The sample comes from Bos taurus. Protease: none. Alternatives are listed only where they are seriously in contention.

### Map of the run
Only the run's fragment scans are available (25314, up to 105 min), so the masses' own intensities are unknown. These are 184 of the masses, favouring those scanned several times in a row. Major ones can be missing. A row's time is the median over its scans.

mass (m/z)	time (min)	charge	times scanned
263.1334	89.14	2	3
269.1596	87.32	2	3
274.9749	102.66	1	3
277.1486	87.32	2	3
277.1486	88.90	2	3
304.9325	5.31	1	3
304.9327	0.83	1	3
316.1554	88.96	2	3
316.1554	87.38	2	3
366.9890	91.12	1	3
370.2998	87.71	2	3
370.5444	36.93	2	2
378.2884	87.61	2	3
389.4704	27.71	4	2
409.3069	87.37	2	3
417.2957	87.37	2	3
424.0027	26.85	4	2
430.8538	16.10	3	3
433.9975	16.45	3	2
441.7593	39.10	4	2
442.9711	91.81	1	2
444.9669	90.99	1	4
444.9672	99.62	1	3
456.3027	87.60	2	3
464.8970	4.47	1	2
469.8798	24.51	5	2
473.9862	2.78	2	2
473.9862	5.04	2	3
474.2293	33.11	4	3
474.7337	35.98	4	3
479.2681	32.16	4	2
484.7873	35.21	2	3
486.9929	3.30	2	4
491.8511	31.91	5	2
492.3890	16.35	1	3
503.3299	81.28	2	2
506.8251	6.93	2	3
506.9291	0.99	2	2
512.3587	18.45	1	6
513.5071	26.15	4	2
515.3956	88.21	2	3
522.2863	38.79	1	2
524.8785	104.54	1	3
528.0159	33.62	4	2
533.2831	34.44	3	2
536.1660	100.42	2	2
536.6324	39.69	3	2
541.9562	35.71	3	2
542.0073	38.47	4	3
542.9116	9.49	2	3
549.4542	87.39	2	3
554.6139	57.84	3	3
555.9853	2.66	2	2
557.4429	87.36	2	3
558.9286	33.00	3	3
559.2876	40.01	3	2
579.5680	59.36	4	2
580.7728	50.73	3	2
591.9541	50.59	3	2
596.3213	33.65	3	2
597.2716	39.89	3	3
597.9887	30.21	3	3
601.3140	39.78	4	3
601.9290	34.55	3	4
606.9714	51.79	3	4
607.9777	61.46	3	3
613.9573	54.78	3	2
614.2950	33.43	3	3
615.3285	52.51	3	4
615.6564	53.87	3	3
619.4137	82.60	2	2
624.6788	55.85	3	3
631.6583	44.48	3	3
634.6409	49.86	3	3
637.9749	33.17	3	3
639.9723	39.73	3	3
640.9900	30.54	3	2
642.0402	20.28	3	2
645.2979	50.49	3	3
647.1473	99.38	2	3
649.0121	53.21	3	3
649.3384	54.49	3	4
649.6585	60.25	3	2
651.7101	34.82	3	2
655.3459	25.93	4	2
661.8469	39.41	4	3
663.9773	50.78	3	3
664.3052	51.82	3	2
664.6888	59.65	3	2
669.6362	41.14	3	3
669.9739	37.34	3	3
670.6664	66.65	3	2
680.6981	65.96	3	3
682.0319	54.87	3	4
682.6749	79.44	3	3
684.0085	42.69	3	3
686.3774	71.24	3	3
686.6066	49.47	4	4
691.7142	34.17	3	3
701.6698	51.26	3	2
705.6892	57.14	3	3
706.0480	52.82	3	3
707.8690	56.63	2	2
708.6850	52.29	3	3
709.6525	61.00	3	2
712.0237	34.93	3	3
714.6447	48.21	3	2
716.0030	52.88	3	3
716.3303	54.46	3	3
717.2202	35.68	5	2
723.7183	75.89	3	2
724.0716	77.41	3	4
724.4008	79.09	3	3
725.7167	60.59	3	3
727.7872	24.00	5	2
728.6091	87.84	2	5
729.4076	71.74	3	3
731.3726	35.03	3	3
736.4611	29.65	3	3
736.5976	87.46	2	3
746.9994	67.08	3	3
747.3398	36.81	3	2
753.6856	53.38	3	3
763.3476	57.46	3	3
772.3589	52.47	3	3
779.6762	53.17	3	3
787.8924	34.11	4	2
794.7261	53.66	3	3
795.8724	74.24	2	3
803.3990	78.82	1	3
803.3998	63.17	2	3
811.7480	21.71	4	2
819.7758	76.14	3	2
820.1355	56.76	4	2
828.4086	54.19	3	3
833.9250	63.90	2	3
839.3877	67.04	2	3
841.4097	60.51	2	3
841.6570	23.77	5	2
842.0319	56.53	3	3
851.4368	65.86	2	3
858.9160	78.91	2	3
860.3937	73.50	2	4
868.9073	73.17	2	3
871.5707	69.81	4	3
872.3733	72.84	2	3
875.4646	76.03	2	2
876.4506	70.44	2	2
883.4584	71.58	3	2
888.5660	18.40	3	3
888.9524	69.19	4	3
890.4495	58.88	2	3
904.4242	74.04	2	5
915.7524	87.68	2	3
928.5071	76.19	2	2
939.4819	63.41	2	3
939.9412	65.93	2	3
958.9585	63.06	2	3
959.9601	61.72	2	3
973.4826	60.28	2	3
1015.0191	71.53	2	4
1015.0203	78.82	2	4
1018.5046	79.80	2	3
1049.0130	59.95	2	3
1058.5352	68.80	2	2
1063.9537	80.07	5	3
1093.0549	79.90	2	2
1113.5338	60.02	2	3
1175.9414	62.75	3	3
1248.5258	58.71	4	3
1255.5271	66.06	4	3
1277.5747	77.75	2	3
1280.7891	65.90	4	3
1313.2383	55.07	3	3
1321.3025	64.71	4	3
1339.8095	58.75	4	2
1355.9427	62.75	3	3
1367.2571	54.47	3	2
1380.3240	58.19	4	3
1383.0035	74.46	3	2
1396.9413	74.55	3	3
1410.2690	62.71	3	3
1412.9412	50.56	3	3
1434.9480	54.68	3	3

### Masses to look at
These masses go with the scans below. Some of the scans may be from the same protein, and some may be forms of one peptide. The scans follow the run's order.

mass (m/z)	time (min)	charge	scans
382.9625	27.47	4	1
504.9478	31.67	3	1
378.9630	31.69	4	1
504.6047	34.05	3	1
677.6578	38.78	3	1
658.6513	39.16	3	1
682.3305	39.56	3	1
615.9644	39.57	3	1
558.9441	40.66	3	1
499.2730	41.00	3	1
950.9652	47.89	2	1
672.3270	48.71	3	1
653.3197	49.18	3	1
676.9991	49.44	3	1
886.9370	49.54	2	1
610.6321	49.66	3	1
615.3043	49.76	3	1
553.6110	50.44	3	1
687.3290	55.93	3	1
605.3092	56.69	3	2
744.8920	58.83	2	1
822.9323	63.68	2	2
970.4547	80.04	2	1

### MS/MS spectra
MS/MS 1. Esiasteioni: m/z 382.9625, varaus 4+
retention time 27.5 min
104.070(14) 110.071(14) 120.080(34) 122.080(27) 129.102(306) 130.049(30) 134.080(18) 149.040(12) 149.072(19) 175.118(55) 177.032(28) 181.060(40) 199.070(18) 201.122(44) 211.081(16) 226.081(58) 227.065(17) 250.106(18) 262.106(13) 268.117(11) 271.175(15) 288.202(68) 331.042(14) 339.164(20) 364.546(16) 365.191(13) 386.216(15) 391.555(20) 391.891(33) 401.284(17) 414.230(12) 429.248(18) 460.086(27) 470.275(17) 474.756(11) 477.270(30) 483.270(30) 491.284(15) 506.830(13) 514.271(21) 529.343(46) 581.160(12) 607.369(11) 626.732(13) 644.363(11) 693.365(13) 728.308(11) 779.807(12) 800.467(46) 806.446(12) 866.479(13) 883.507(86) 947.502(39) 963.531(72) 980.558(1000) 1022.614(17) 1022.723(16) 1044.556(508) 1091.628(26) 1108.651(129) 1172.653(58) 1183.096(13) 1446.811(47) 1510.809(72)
Best candidate: QDIKPM(+15.99)RDQIIR (prob. 99%)
Protein: a variant or close relative of Ras-related protein Rap-2c (RAP2C, Q08DI5)
Fragment ions: y1 at 175.118, b2-H2O at 226.081, b2-NH3 at 227.065, y2-NH3 at 271.175, y2 at 288.202, b3-H2O at 339.164, y9+++ at 391.555, y3 at 401.284, y10+++ at 429.248, y8-NH3++ at 514.271, y4 at 529.343, y5 at 644.363, y6 at 800.467, y7-CH4SO at 883.507, y7 at 947.502, y8-CH4SO at 980.558, y8 at 1044.556, y9-CH4SO at 1108.651, y9 at 1172.653

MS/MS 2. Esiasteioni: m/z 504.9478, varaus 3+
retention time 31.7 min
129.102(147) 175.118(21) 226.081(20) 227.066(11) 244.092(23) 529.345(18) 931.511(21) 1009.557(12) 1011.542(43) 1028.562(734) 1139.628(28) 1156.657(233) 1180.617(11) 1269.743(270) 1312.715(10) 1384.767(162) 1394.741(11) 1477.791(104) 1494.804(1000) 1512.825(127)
Relative to scan 1, the neutral mass is about 16.00 Da lighter. Shared peaks include that scan's y1 and y4. Shifted by that mass: scan 1's y7 to 931.511, y8 to 1028.562, y9 to 1156.657.
Best candidate: QDIKPMRDQIIR (prob. 99%)
Protein: a variant or close relative of Ras-related protein Rap-2c (RAP2C, Q08DI5)
Fragment ions: y1 at 175.118, b2-H2O at 226.081, b2-NH3 at 227.066, b2 at 244.092, y4 at 529.345, y7 at 931.511, y8-NH3 at 1011.542, y8 at 1028.562, y9-NH3 at 1139.628, y9 at 1156.657, y10 at 1269.743, y11 at 1384.767, prec at 1512.825

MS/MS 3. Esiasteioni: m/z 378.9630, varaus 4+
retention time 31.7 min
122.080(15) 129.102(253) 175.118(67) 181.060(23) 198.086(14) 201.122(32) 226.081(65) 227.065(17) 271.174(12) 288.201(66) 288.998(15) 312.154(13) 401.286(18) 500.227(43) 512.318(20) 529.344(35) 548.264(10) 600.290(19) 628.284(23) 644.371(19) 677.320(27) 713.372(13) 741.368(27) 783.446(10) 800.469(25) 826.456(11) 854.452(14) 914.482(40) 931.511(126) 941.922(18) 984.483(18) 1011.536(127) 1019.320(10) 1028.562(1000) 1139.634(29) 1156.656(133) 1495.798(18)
Same neutral mass as scan 2, in a different charge state and at about the same time. Shared peaks include scan 2's y1, y4, y7, y8 and y9.
Best candidate: QDIKPMRDQIIR (prob. 99%)
Protein: a variant or close relative of Ras-related protein Rap-2c (RAP2C, Q08DI5)
Fragment ions: y1 at 175.118, b2-H2O at 226.081, b2-NH3 at 227.065, y2-NH3 at 271.174, y2 at 288.201, y3 at 401.286, int. PMRD at 500.227, y4-NH3 at 512.318, y4 at 529.344, b9-NH3++ at 548.264, int. PMRDQ at 628.284, y5 at 644.371, int. PMRDQI at 741.368, y6-NH3 at 783.446, y6 at 800.469, y7-NH3 at 914.482, y7 at 931.511, b8 at 984.483, y8-NH3 at 1011.536, y8 at 1028.562, y9-NH3 at 1139.634, y9 at 1156.656

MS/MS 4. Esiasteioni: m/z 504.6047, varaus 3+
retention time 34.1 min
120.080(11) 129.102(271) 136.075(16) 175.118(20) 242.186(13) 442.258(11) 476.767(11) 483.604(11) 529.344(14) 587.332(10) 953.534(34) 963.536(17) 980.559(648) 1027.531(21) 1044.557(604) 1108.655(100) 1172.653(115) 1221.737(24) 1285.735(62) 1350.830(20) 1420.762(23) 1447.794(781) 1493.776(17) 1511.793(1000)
Against scan 1, this peptide measures about 17.03 Da lighter. Recurring here: scan 1's y1, y4, y8 and y9.
Best candidate: (-17.03)-QDIKPM(+15.99)RDQIIR (prob. 90%)
Protein: a variant or close relative of Ras-related protein Rap-2c (RAP2C, Q08DI5)
Fragment ions: y1 at 175.118, y4 at 529.344, y8-CH4SO at 980.559, y8-NH3 at 1027.531, y8 at 1044.557, y9-CH4SO at 1108.655, y9 at 1172.653, y10-CH4SO at 1221.737, y10 at 1285.735, prec at 1511.793

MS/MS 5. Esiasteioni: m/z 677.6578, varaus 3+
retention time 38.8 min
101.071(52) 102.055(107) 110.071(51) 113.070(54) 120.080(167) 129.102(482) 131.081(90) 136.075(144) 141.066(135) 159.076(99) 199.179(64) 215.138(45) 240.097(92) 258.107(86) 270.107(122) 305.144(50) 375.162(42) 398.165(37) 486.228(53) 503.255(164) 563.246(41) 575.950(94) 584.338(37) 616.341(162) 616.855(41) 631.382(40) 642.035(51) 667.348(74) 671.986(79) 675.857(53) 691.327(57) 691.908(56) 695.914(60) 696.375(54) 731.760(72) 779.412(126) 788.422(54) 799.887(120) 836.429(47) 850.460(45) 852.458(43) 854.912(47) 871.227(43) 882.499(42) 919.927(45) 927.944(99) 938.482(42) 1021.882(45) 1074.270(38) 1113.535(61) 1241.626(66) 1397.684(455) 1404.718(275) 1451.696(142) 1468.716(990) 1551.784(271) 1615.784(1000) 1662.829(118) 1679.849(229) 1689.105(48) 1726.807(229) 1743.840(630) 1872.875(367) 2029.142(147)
Best candidate: GTEQFASM(+15.99)RDLYIKNGQG (prob. 99%)
Protein: Ras-related protein Rap-2c (RAP2C, Q08DI5)
Fragment ions: imm(Q) at 101.071, imm(E) at 102.055, imm(F) at 120.080, a2 at 131.081, imm(Y) at 136.075, b2-H2O at 141.066, b2 at 159.076, int. EQ-H2O at 240.097, int. EQ at 258.107, b3-H2O at 270.107, y4 at 375.162, b4-H2O at 398.165, y5-NH3 at 486.228, y5 at 503.255, b5 at 563.246, y6 at 616.341, prec-NH3+++ at 671.986, y7 at 779.412, y14-NH3++ at 799.887, y16-H2O++ at 927.944, y12 at 1397.684, y13-CH4SO at 1404.718, y13-NH3 at 1451.696, y13 at 1468.716, y14-CH4SO at 1551.784, y14 at 1615.784, y15-CH4SO at 1679.849, y15-NH3 at 1726.807, y15 at 1743.840, y16 at 1872.875

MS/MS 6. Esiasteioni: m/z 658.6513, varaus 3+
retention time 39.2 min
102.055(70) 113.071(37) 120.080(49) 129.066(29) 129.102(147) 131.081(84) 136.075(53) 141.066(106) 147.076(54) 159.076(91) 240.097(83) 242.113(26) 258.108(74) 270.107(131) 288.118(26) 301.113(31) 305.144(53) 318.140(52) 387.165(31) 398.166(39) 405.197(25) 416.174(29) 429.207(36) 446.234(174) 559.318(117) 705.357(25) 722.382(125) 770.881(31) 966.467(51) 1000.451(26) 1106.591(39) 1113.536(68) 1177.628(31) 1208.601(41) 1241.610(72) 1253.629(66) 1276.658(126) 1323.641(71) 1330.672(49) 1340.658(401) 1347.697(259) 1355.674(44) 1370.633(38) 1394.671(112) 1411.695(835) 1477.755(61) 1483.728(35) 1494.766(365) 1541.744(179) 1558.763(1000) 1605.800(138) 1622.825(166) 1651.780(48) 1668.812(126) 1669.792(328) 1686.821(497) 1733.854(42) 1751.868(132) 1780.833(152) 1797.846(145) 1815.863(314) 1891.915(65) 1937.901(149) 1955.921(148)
Compared with scan 5, the neutral mass is about 57.02 Da lighter. Recurring here: that scan's b2. Shifted by that mass: scan 5's y4 to 318.140 (y3 here), y5 to 446.234 (y4 here), y6 to 559.318 (y5 here), y7 to 722.382 (y6 here), y12 to 1340.658 (y11 here).
Best candidate: GTEQFASM(+15.99)RDLYIKNGQ (prob. 99%)
Protein: Ras-related protein Rap-2c (RAP2C, Q08DI5)
Fragment ions: imm(E) at 102.055, imm(F) at 120.080, y1-H2O at 129.066, a2 at 131.081, imm(Y) at 136.075, b2-H2O at 141.066, y1 at 147.076, b2 at 159.076, int. EQ-H2O at 240.097, int. EQ at 258.108, b3-H2O at 270.107, b3 at 288.118, y3-NH3 at 301.113, y3 at 318.140, b4-H2O at 398.166, b4 at 416.174, y4-NH3 at 429.207, y4 at 446.234, y5 at 559.318, y6-NH3 at 705.357, y6 at 722.382, y13-H2O++ at 770.881, y9 at 1106.591, y10 at 1253.629, y11-CH4SO at 1276.658, y11-NH3 at 1323.641, y11 at 1340.658, y12-CH4SO at 1347.697, y12-NH3 at 1394.671, y12 at 1411.695, y13-CH4SO at 1494.766, y13-NH3 at 1541.744, y13 at 1558.763, y14-CH4SO at 1622.825, y14-H2O at 1668.812, y14-NH3 at 1669.792, y14 at 1686.821, y15-CH4SO at 1751.868, y15-H2O at 1797.846, y15 at 1815.863

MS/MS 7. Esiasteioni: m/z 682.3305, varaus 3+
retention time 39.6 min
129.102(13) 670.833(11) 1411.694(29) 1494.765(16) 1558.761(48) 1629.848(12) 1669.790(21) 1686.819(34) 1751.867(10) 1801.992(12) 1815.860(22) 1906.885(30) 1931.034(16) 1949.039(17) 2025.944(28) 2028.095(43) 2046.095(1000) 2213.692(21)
Against scan 6, this peptide measures about 71.04 Da heavier. Shared peaks include scan 6's y12, y13, y14 and y15.
Best candidate: AGTEQFASM(+15.99)RDLYIKNGQ (prob. 90%)
Protein: Ras-related protein Rap-2c (RAP2C, Q08DI5)
Fragment ions: y11++ at 670.833, y12 at 1411.694, y13-CH4SO at 1494.765, y13 at 1558.761, y14-NH3 at 1669.790, y14 at 1686.819, y15-CH4SO at 1751.867, y15 at 1815.860

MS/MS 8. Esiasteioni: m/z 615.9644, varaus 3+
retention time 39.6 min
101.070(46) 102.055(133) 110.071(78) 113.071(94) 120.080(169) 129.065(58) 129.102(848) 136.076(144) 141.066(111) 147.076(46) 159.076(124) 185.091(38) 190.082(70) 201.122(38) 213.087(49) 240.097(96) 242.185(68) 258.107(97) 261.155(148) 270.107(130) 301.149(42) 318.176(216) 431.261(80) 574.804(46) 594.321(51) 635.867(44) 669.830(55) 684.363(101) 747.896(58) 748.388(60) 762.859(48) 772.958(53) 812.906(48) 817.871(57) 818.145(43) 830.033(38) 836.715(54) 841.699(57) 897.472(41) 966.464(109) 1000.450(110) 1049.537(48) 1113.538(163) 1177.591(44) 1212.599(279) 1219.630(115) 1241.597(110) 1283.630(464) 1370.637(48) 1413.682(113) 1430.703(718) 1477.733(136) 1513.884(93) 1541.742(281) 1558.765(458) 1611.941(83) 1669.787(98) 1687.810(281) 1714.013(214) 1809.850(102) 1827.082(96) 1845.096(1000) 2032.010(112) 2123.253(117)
Relative to scan 6, this peptide measures about 128.06 Da lighter. Shared peaks include scan 6's b2. Moved by the same mass: scan 6's y3 to 190.082 (y2 here), y4 to 318.176 (y3 here), y5 to 431.261 (y4 here), y6 to 594.321 (y5 here), y11 to 1212.599 (y10 here).
Best candidate: GTEQFASM(+15.99)RDLYIKNG (prob. 99%)
Protein: Ras-related protein Rap-2c (RAP2C, Q08DI5)
Fragment ions: imm(Q) at 101.070, imm(E) at 102.055, imm(F) at 120.080, imm(Y) at 136.076, b2-H2O at 141.066, b2 at 159.076, y2 at 190.082, int. EQ-H2O at 240.097, int. IK at 242.185, int. EQ at 258.107, b3-H2O at 270.107, y3-NH3 at 301.149, y3 at 318.176, y4 at 431.261, y5 at 594.321, y10 at 1212.599, y11-CH4SO at 1219.630, y11 at 1283.630, y12-NH3 at 1413.682, y12 at 1430.703, y13-NH3 at 1541.742, y13 at 1558.765, y14-H2O at 1669.787, y14 at 1687.810

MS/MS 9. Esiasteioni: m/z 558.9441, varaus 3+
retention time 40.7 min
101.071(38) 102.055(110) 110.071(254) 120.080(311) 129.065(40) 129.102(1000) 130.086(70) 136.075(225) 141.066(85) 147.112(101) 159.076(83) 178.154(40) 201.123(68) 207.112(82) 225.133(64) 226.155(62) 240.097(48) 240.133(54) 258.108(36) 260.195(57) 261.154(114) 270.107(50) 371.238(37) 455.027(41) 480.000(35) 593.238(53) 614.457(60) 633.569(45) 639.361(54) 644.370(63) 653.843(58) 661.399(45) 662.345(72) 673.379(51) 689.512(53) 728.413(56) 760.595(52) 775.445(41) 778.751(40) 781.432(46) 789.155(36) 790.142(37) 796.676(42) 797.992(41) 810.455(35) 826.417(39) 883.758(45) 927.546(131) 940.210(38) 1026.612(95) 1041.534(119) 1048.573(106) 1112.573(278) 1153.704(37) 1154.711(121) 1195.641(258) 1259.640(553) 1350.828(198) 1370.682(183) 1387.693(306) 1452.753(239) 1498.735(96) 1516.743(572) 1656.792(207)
Against scan 8, this peptide measures about 171.06 Da lighter. Shared peaks include that scan's b2. Moved by the same mass: scan 8's y3 to 147.112 (y1 here), y4 to 260.195 (y2 here), y10 to 1041.534 (y8 here), y11 to 1112.573 (y9 here), y12 to 1259.640 (y10 here).
Best candidate: GTEQFASM(+15.99)RDLYIK (prob. 99%)
Protein: Ras-related protein Rap-2c (RAP2C, Q08DI5)
Fragment ions: imm(Q) at 101.071, imm(E) at 102.055, imm(F) at 120.080, y1-H2O at 129.102, y1-NH3 at 130.086, imm(Y) at 136.075, b2-H2O at 141.066, y1 at 147.112, b2 at 159.076, int. EQ-H2O at 240.097, int. EQ at 258.108, y2 at 260.195, b3-H2O at 270.107, y8 at 1041.534, y9-CH4SO at 1048.573, y9 at 1112.573, y10-CH4SO at 1195.641, y10 at 1259.640, y11-NH3 at 1370.682, y11 at 1387.693, y12-H2O at 1498.735, y12 at 1516.743

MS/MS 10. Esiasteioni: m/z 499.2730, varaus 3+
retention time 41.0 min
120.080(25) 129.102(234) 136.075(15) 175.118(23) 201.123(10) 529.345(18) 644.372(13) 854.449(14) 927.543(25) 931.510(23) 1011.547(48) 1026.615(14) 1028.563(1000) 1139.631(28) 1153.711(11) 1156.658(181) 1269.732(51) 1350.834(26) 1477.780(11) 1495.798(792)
Compared with scan 4, the neutral mass is about 16.00 Da lighter. Recurring here: scan 4's y1 and y4. Shifted by that mass: scan 4's y8 to 1028.563, y9 to 1156.658, y10 to 1269.732.
Best candidate: (-17.03)-QDIKPMRDQIIR (prob. 99%)
Protein: a variant or close relative of Ras-related protein Rap-2c (RAP2C, Q08DI5)
Fragment ions: y1 at 175.118, y4 at 529.345, y5 at 644.372, y7 at 931.510, y8 at 1028.563, y9-NH3 at 1139.631, y9 at 1156.658, y10 at 1269.732, prec at 1495.798

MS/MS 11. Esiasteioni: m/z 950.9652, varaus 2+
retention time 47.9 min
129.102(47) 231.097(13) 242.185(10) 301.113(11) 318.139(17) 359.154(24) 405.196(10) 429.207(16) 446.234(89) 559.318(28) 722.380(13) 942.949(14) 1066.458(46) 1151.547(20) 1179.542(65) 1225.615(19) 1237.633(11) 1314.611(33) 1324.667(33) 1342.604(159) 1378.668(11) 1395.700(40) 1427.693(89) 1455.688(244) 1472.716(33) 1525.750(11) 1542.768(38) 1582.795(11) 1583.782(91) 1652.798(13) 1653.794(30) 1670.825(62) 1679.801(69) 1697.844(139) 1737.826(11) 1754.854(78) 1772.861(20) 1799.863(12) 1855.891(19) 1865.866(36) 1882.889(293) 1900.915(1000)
Against scan 6, this peptide measures about 73.02 Da lighter. Recurring here: scan 6's y3, y4, y5 and y6.
Best candidate: TEQFASMRDLYIKNGQ (prob. 99%)
Protein: Ras-related protein Rap-2c (RAP2C, Q08DI5)
Fragment ions: b2 at 231.097, int. IK at 242.185, y3-NH3 at 301.113, y3 at 318.139, b3 at 359.154, y4-NH3 at 429.207, y4 at 446.234, y5 at 559.318, y6 at 722.380, b9 at 1066.458, a10 at 1151.547, b10 at 1179.542, y10 at 1237.633, a11 at 1314.611, y11 at 1324.667, b11 at 1342.604, y12-NH3 at 1378.668, y12 at 1395.700, a12 at 1427.693, b12 at 1455.688, y13-NH3 at 1525.750, y13 at 1542.768, b13 at 1583.782, y14-NH3 at 1653.794, y14 at 1670.825, b14-H2O at 1679.801, b15-NH3 at 1737.826, b15 at 1754.854, y15 at 1799.863, prec at 1900.915

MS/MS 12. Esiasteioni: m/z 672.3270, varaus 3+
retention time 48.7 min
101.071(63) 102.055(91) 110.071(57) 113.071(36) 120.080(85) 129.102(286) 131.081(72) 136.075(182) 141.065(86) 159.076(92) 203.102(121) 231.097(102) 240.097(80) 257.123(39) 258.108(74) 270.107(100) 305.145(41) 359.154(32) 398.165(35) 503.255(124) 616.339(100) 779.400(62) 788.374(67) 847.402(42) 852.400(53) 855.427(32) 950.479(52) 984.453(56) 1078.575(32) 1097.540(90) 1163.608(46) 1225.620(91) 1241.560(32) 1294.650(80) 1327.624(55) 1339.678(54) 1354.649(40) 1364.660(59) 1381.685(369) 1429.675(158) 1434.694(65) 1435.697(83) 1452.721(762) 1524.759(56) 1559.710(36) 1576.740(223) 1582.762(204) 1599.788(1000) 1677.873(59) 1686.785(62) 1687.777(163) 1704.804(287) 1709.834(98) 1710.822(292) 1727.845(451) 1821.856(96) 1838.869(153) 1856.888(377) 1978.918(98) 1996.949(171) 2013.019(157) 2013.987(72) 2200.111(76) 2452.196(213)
Against scan 5, this peptide measures about 15.99 Da lighter. Recurring here: scan 5's b2, y5, y6 and y7. Moved by the same mass: that scan's y12 to 1381.685, y13 to 1452.721, y14 to 1599.788, y15 to 1727.845, y16 to 1856.888.
Best candidate: GTEQFASMRDLYIKNGQG (prob. 99%)
Protein: Ras-related protein Rap-2c (RAP2C, Q08DI5)
Fragment ions: imm(Q) at 101.071, imm(E) at 102.055, imm(F) at 120.080, a2 at 131.081, imm(Y) at 136.075, b2-H2O at 141.065, b2 at 159.076, int. TE-CO at 203.102, int. TE at 231.097, int. EQ-H2O at 240.097, int. EQ at 258.108, b3-H2O at 270.107, int. TEQ at 359.154, b4-H2O at 398.165, y5 at 503.255, y6 at 616.339, y7 at 779.400, y15-H2O++ at 855.427, y10 at 1163.608, y11 at 1294.650, y12-NH3 at 1364.660, y12 at 1381.685, y13-NH3 at 1435.697, y13 at 1452.721, y14-NH3 at 1582.762, y14 at 1599.788, y15-H2O at 1709.834, y15-NH3 at 1710.822, y15 at 1727.845, y16-H2O at 1838.869, y16 at 1856.888

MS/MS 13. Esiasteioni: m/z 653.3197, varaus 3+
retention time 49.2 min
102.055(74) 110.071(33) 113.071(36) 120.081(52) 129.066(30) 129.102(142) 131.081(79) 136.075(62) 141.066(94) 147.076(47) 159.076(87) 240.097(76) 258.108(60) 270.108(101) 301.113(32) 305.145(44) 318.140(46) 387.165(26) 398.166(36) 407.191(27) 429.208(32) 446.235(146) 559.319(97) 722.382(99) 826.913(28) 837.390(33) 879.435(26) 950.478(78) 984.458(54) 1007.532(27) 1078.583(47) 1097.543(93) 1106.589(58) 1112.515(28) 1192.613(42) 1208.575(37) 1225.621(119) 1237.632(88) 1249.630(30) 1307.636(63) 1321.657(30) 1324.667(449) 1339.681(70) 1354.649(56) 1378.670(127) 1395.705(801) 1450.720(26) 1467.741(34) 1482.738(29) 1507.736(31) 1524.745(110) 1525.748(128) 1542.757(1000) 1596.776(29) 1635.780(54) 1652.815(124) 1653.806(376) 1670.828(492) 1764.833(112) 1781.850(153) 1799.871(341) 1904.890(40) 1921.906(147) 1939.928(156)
Against scan 6, the neutral mass is about 15.99 Da lighter. Recurring here: scan 6's b2, y1, y3, y4, y5, y6 and y9. Shifted by that mass: that scan's y10 to 1237.632, y11 to 1324.667, y12 to 1395.705, y13 to 1542.757, y14 to 1670.828.
Best candidate: GTEQFASMRDLYIKNGQ (prob. 99%)
Protein: Ras-related protein Rap-2c (RAP2C, Q08DI5)
Fragment ions: imm(E) at 102.055, imm(F) at 120.081, y1-H2O at 129.066, a2 at 131.081, imm(Y) at 136.075, b2-H2O at 141.066, y1 at 147.076, b2 at 159.076, int. EQ-H2O at 240.097, int. EQ at 258.108, b3-H2O at 270.108, y3-NH3 at 301.113, y3 at 318.140, b4-H2O at 398.166, y4-NH3 at 429.208, y4 at 446.235, y5 at 559.319, y6 at 722.382, y14-H2O++ at 826.913, y9 at 1106.589, y10 at 1237.632, y11-NH3 at 1307.636, y11 at 1324.667, y12-NH3 at 1378.670, y12 at 1395.705, y13-NH3 at 1525.748, y13 at 1542.757, y14-H2O at 1652.815, y14-NH3 at 1653.806, y14 at 1670.828, y15-H2O at 1781.850, y15 at 1799.871

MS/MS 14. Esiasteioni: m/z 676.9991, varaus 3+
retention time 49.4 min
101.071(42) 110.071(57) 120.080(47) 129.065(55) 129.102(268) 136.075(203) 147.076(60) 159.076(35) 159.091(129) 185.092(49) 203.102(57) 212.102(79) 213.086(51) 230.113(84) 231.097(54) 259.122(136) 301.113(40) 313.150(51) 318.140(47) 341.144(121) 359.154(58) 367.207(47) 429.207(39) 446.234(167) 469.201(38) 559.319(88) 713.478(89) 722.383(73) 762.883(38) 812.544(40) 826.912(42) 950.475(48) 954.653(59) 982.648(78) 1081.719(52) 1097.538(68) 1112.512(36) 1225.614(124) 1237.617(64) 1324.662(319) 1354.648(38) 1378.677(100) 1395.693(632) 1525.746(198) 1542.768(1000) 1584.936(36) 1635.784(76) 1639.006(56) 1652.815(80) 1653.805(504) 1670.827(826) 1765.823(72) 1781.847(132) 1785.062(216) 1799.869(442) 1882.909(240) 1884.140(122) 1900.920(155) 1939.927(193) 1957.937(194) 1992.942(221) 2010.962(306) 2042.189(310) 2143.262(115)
Against scan 7, the neutral mass is about 15.99 Da lighter. Moved by the same mass: scan 7's y12 to 1395.693, y13 to 1542.768, y14 to 1670.827, y15 to 1799.869.
Best candidate: AGTEQFASMRDLYIKNGQ (prob. 99%)
Protein: Ras-related protein Rap-2c (RAP2C, Q08DI5)
Fragment ions: a2 at 101.071, imm(F) at 120.080, b2 at 129.065, imm(Y) at 136.075, y1 at 147.076, int. GT at 159.076, int. TE-CO at 203.102, b3-H2O at 212.102, int. TE-H2O at 213.086, b3 at 230.113, int. TE at 231.097, y3-NH3 at 301.113, y3 at 318.140, b4-H2O at 341.144, b4 at 359.154, y4-NH3 at 429.207, y4 at 446.234, b5-H2O at 469.201, y5 at 559.319, y6 at 722.383, y13-H2O++ at 762.883, y14-H2O++ at 826.912, y11 at 1324.662, y12-NH3 at 1378.677, y12 at 1395.693, y13-NH3 at 1525.746, y13 at 1542.768, y14-H2O at 1652.815, y14-NH3 at 1653.805, y14 at 1670.827, y15-H2O at 1781.847, y15 at 1799.869, b17 at 1882.909, y16 at 1900.920, y17-H2O at 1939.927, y17 at 1957.937

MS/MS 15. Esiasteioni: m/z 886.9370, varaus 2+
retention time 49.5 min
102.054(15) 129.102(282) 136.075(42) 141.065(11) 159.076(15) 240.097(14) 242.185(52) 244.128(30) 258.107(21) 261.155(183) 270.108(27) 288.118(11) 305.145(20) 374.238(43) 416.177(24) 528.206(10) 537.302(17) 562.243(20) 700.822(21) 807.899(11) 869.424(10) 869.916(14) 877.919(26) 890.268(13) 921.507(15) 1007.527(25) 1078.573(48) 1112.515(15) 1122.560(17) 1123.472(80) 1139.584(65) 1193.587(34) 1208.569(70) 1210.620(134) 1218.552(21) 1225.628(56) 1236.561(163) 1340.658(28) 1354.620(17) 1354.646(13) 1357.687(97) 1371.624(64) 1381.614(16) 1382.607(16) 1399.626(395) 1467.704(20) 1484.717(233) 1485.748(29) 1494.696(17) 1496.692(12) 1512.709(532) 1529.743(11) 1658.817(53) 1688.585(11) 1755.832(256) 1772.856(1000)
Compared with scan 13, this peptide measures about 185.08 Da lighter. Recurring here: that scan's b2. Moved by the same mass: scan 13's y4 to 261.155 (y2 here), y5 to 374.238 (y3 here), y6 to 537.302 (y4 here), y9 to 921.507 (y7 here), y11 to 1139.584 (y9 here).
Best candidate: GTEQFASMRDLYIKN (prob. 99%)
Protein: Ras-related protein Rap-2c (RAP2C, Q08DI5)
Fragment ions: imm(E) at 102.054, imm(Y) at 136.075, b2-H2O at 141.065, b2 at 159.076, int. EQ-H2O at 240.097, int. IK at 242.185, y2-NH3 at 244.128, int. EQ at 258.107, y2 at 261.155, b3-H2O at 270.108, b3 at 288.118, y3 at 374.238, b4 at 416.177, y4 at 537.302, b10++ at 562.243, y13++ at 807.899, prec-H2O++ at 877.919, y7 at 921.507, y9-NH3 at 1122.560, b10 at 1123.472, y9 at 1139.584, y10-NH3 at 1193.587, a11 at 1208.569, y10 at 1210.620, b11-H2O at 1218.552, b11 at 1236.561, y11-NH3 at 1340.658, y11 at 1357.687, a12 at 1371.624, b12-H2O at 1381.614, b12-NH3 at 1382.607, b12 at 1399.626, a13 at 1484.717, y12 at 1485.748, b13-H2O at 1494.696, b13 at 1512.709, prec at 1772.856

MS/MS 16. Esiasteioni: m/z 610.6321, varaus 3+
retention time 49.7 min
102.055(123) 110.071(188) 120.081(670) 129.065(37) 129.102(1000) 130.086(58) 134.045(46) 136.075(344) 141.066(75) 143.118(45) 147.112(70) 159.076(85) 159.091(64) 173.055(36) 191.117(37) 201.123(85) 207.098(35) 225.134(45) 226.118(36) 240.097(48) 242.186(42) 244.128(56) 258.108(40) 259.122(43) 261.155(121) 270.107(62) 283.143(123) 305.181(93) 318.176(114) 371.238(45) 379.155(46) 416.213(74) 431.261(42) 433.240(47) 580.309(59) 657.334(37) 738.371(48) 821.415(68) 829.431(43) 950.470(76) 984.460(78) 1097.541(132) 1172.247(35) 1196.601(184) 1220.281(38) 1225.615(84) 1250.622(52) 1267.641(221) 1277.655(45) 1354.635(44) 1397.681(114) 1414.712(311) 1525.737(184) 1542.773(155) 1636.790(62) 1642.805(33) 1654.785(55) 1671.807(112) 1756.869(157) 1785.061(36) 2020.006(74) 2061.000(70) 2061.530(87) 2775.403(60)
Against scan 8, this peptide measures about 16.00 Da lighter. The peaks in common include that scan's b2, y3 and y4. Shifted by that mass: scan 8's y10 to 1196.601, y11 to 1267.641, y12 to 1414.712, y13 to 1542.773, y14 to 1671.807.
Best candidate: GTEQFASMRDLYIKNG (prob. 90%)
Protein: Ras-related protein Rap-2c (RAP2C, Q08DI5)
Fragment ions: imm(E) at 102.055, imm(F) at 120.081, imm(Y) at 136.075, b2-H2O at 141.066, b2 at 159.076, y2-NH3 at 173.055, int. EQ-H2O at 240.097, int. IK at 242.186, int. EQ at 258.108, b3-H2O at 270.107, y3 at 318.176, y4 at 431.261, y10 at 1196.601, y11-NH3 at 1250.622, y11 at 1267.641, y12-NH3 at 1397.681, y12 at 1414.712, y13-NH3 at 1525.737, y13 at 1542.773, y14-NH3 at 1654.785, y14 at 1671.807

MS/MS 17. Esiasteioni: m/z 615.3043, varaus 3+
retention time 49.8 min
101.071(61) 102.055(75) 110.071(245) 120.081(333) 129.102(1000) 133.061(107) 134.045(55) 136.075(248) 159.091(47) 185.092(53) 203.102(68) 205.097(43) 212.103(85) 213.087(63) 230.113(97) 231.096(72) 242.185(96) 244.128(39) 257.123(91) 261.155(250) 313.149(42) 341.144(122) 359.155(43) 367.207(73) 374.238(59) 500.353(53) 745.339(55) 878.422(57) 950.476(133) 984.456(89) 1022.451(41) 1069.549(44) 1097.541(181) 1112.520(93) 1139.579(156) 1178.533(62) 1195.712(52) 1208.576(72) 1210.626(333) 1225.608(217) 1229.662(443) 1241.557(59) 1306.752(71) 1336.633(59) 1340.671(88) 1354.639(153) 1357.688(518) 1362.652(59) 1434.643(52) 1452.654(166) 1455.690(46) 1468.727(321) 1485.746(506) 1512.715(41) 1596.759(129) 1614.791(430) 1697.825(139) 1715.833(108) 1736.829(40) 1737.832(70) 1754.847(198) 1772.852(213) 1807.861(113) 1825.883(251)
Compared with scan 15, the neutral mass is about 71.03 Da heavier. The peaks in common include scan 15's y2, y3, y9, y10, y11 and y12. Shifted by that mass: that scan's b2 to 230.113 (b3 here), b3 to 359.155 (b4 here).
Best candidate: AGTEQFASMRDLYIKN (prob. 99%)
Protein: Ras-related protein Rap-2c (RAP2C, Q08DI5)
Fragment ions: a2 at 101.071, imm(E) at 102.055, imm(F) at 120.081, y1 at 133.061, imm(Y) at 136.075, int. TE-CO at 203.102, b3-H2O at 212.103, int. TE-H2O at 213.087, b3 at 230.113, int. TE at 231.096, int. IK at 242.185, y2-NH3 at 244.128, y2 at 261.155, b4-H2O at 341.144, b4 at 359.155, y3 at 374.238, y15-NH3++ at 878.422, y9 at 1139.579, y10 at 1210.626, y11-NH3 at 1340.671, y11 at 1357.688, b13-H2O at 1452.654, y12-NH3 at 1468.727, y12 at 1485.746, y13 at 1614.791, y14-H2O at 1697.825, y14 at 1715.833, y15-H2O at 1754.847, y15 at 1772.852

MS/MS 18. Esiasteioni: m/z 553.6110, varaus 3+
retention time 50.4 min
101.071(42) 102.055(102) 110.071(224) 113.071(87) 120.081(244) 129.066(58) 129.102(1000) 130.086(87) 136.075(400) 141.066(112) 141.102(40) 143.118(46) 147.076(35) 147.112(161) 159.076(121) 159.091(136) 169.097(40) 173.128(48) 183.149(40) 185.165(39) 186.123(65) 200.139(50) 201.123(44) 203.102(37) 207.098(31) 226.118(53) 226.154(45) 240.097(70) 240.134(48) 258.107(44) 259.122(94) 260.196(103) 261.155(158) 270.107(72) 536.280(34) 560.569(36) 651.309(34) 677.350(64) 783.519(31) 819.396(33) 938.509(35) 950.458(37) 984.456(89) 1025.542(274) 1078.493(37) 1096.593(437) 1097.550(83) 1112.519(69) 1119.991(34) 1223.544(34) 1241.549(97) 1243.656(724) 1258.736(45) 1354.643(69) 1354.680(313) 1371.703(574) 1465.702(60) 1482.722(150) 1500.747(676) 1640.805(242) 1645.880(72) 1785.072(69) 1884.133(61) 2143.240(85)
Relative to scan 9, this peptide measures about 16.00 Da lighter. The peaks in common include scan 9's b2, y1 and y2. Shifted by that mass: that scan's y8 to 1025.542, y10 to 1243.656, y11 to 1371.703, y12 to 1500.747.
Best candidate: GTEQFASMRDLYIK (prob. 99%)
Protein: Ras-related protein Rap-2c (RAP2C, Q08DI5)
Fragment ions: imm(Q) at 101.071, imm(E) at 102.055, imm(F) at 120.081, y1-H2O at 129.102, y1-NH3 at 130.086, imm(Y) at 136.075, b2-H2O at 141.066, y1 at 147.112, b2 at 159.076, int. EQ-H2O at 240.097, int. EQ at 258.107, y2 at 260.196, b3-H2O at 270.107, y11-H2O++ at 677.350, y7 at 938.509, y8 at 1025.542, y10 at 1243.656, y11-NH3 at 1354.680, y11 at 1371.703, y12 at 1500.747

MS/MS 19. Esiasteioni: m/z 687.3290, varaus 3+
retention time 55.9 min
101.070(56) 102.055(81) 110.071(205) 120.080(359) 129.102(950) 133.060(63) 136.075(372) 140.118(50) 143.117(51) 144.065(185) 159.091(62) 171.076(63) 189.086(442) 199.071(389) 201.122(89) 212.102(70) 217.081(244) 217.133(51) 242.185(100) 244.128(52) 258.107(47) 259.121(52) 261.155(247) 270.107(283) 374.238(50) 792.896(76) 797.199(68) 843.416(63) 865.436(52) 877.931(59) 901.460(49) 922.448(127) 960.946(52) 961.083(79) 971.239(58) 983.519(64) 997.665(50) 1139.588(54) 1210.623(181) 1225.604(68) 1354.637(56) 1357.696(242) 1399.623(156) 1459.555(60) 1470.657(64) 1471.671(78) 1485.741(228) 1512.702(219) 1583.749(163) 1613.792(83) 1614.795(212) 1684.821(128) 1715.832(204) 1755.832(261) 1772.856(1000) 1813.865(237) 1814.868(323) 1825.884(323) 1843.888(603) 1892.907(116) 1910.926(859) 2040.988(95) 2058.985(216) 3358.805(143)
Relative to scan 17, the neutral mass is about 216.07 Da heavier. Recurring here: that scan's y3, y9, y10, y11, y12, y13, y14 and y15.
Best candidate: DTAGTEQFASMRDLYIKN (prob. 99%)
Protein: Ras-related protein Rap-2c (RAP2C, Q08DI5)
Fragment ions: imm(Q) at 101.070, imm(E) at 102.055, imm(F) at 120.080, y1 at 133.060, imm(Y) at 136.075, a2 at 189.086, b2-H2O at 199.071, b2 at 217.081, int. IK at 242.185, y2-NH3 at 244.128, int. EQ at 258.107, y2 at 261.155, b3-H2O at 270.107, y3 at 374.238, y15-H2O++ at 877.931, y16++ at 922.448, y9 at 1139.588, y10 at 1210.623, y11 at 1357.696, y12 at 1485.741, y13 at 1614.795, y14 at 1715.832, y15-NH3 at 1755.832, y15 at 1772.856, y16-H2O at 1825.884, y16 at 1843.888

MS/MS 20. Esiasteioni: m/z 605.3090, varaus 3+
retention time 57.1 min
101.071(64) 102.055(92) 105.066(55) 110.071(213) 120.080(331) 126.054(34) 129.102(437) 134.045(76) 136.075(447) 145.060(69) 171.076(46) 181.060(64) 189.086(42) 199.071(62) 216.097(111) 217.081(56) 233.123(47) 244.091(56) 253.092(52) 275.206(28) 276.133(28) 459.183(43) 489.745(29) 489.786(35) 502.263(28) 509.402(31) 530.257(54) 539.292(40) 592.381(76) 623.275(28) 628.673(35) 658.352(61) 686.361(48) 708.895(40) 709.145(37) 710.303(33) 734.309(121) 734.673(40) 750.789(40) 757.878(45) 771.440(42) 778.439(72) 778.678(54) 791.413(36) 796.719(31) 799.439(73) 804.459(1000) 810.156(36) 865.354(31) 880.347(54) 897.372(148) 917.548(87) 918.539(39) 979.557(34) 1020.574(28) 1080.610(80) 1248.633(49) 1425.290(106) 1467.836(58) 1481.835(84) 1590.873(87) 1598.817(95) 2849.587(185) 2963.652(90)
Best candidate: not identified

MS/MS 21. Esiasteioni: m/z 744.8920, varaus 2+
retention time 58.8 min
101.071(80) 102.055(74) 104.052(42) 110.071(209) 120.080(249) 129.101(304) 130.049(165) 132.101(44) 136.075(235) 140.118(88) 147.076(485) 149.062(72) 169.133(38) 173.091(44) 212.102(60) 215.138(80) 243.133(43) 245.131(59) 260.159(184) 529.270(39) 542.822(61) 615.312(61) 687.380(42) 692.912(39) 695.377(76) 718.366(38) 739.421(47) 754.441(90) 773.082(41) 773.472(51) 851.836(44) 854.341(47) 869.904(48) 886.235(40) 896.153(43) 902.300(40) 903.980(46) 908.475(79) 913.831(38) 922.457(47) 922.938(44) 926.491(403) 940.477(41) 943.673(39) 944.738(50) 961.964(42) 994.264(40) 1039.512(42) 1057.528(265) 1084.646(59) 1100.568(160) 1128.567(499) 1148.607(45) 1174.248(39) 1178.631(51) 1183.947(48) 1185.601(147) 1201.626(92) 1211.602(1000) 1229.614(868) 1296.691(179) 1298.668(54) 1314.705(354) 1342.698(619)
Best candidate: EIIRLEGDMATIQ (prob. 99%)
Protein: V-type proton ATPase catalytic subunit A (ATP6V1A, P31404)
Fragment ions: imm(Q) at 101.071, a1 at 102.055, imm(M) at 104.052, y1-NH3 at 130.049, y1 at 147.076, int. AT at 173.091, a2 at 215.138, b2 at 243.133, y2 at 260.159, b9++ at 529.270, b11++ at 615.312, b6 at 754.441, b8-H2O at 908.475, b8 at 926.491, b9-H2O at 1039.512, b9 at 1057.528, a10 at 1100.568, b10 at 1128.567, a11 at 1201.626, b11-H2O at 1211.602, b11 at 1229.614, a12 at 1314.705, b12 at 1342.698

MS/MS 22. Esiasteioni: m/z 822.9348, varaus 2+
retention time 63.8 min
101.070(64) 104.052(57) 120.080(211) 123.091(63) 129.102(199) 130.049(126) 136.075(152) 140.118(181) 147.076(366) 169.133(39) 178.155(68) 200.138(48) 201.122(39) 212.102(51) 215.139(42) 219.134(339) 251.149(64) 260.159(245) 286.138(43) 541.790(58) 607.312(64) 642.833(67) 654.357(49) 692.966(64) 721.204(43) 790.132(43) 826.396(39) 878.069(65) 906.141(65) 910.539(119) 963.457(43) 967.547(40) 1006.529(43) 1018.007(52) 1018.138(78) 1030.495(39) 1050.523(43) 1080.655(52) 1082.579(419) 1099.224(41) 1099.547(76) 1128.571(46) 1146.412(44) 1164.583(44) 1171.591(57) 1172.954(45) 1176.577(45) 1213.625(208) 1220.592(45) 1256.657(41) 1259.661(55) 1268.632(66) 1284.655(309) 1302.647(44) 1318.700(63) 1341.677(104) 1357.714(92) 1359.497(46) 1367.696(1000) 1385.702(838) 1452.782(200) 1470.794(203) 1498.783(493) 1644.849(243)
Against scan 21, the neutral mass is about 156.09 Da heavier. Shared peaks include scan 21's y1 and y2. Moved by the same mass, divided by the ion's charge: scan 21's b8 to 1082.579 (b10 here), b9 to 1213.625 (b11 here), b9++ to 607.312 (b11++ here), b10 to 1284.655 (b12 here), b11 to 1385.702 (b13 here).
Best candidate: VGEIIRLEGDMATIQ (prob. 99%)
Protein: V-type proton ATPase catalytic subunit A (ATP6V1A, P31404)
Fragment ions: imm(Q) at 101.070, imm(M) at 104.052, a2 at 129.102, y1-NH3 at 130.049, y1 at 147.076, int. TI at 215.139, y2 at 260.159, b3 at 286.138, b10++ at 541.790, b11++ at 607.312, b12++ at 642.833, b9 at 967.547, b10 at 1082.579, b11 at 1213.625, a12 at 1256.657, b12 at 1284.655, a13 at 1357.714, b13-H2O at 1367.696, b13 at 1385.702, a14 at 1470.794, b14 at 1498.783, prec at 1644.849

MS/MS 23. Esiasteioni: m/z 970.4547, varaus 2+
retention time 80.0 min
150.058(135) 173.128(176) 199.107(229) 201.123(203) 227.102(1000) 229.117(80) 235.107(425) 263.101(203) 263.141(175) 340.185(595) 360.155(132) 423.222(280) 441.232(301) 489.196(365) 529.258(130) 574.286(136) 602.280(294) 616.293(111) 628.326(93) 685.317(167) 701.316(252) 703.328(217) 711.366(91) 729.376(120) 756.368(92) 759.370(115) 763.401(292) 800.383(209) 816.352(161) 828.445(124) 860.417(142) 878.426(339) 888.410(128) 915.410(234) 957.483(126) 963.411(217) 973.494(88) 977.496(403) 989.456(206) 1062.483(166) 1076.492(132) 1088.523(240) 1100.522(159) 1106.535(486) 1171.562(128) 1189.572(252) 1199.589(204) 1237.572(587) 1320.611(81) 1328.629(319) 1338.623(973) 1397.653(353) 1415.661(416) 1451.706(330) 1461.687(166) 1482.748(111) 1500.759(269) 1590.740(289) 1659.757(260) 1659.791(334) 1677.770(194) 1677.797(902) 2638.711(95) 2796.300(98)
Best candidate: DFPELTMEVDGKVESIM (prob. 99%)
Protein: V-type proton ATPase catalytic subunit A (ATP6V1A, P31404)
Fragment ions: y1 at 150.058, int. SI-CO at 173.128, int. PE-CO at 199.107, int. SI at 201.123, int. PE at 227.102, int. EV at 229.117, a2 at 235.107, b2 at 263.101, y2 at 263.141, int. PEL at 340.185, b3 at 360.155, int. PELT at 441.232, b4 at 489.196, a5 at 574.286, b5 at 602.280, b6-H2O at 685.317, int. PELTME at 701.316, b6 at 703.328, y7 at 763.401, b7-H2O at 816.352, y8-H2O at 860.417, y8 at 878.426, b8 at 963.411, y9 at 977.496, b9 at 1062.483, y10-H2O at 1088.523, y10 at 1106.535, y11 at 1237.572, y12-H2O at 1320.611, y12 at 1338.623, y13 at 1451.706, b13 at 1461.687, b14 at 1590.740, b15-H2O at 1659.757, y15-H2O at 1659.791, b15 at 1677.770, y15 at 1677.797

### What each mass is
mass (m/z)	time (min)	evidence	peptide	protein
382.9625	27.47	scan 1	QDIKPM(+15.99)RDQIIR	a variant or close relative of RAP2C
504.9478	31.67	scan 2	QDIKPMRDQIIR	a variant or close relative of RAP2C
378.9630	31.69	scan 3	QDIKPMRDQIIR	a variant or close relative of RAP2C
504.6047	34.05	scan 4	(-17.03)-QDIKPM(+15.99)RDQIIR	a variant or close relative of RAP2C
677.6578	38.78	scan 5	GTEQFASM(+15.99)RDLYIKNGQG	RAP2C
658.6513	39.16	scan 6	GTEQFASM(+15.99)RDLYIKNGQ	RAP2C
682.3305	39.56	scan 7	AGTEQFASM(+15.99)RDLYIKNGQ	RAP2C
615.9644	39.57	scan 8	GTEQFASM(+15.99)RDLYIKNG	RAP2C
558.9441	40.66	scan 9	GTEQFASM(+15.99)RDLYIK	RAP2C
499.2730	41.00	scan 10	(-17.03)-QDIKPMRDQIIR	a variant or close relative of RAP2C
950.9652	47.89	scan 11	TEQFASMRDLYIKNGQ	RAP2C
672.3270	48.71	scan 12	GTEQFASMRDLYIKNGQG	RAP2C
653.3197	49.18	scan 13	GTEQFASMRDLYIKNGQ	RAP2C
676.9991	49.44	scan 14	AGTEQFASMRDLYIKNGQ	RAP2C
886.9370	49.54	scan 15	GTEQFASMRDLYIKN	RAP2C
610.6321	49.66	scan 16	GTEQFASMRDLYIKNG	RAP2C
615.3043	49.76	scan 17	AGTEQFASMRDLYIKN	RAP2C
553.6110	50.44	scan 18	GTEQFASMRDLYIK	RAP2C
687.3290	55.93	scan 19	DTAGTEQFASMRDLYIKN	RAP2C
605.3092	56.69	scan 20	no label	-
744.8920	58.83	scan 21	EIIRLEGDMATIQ	ATP6V1A
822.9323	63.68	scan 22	VGEIIRLEGDMATIQ	ATP6V1A
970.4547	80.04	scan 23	DFPELTMEVDGKVESIM	ATP6V1A

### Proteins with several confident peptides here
- Scans 1, 2, 3, 4, 5, 6, 7, 8, 9, 10, 11, 12, 13, 14, 15, 16, 17, 18 and 19: 10 peptides of Ras-related protein Rap-2c (RAP2C, Q08DI5) or of its close relatives.
- Scans 21, 22 and 23: 3 peptides of V-type proton ATPase catalytic subunit A (ATP6V1A, P31404). These scans cover residues 51-65 and 290-306 of its 617 residues.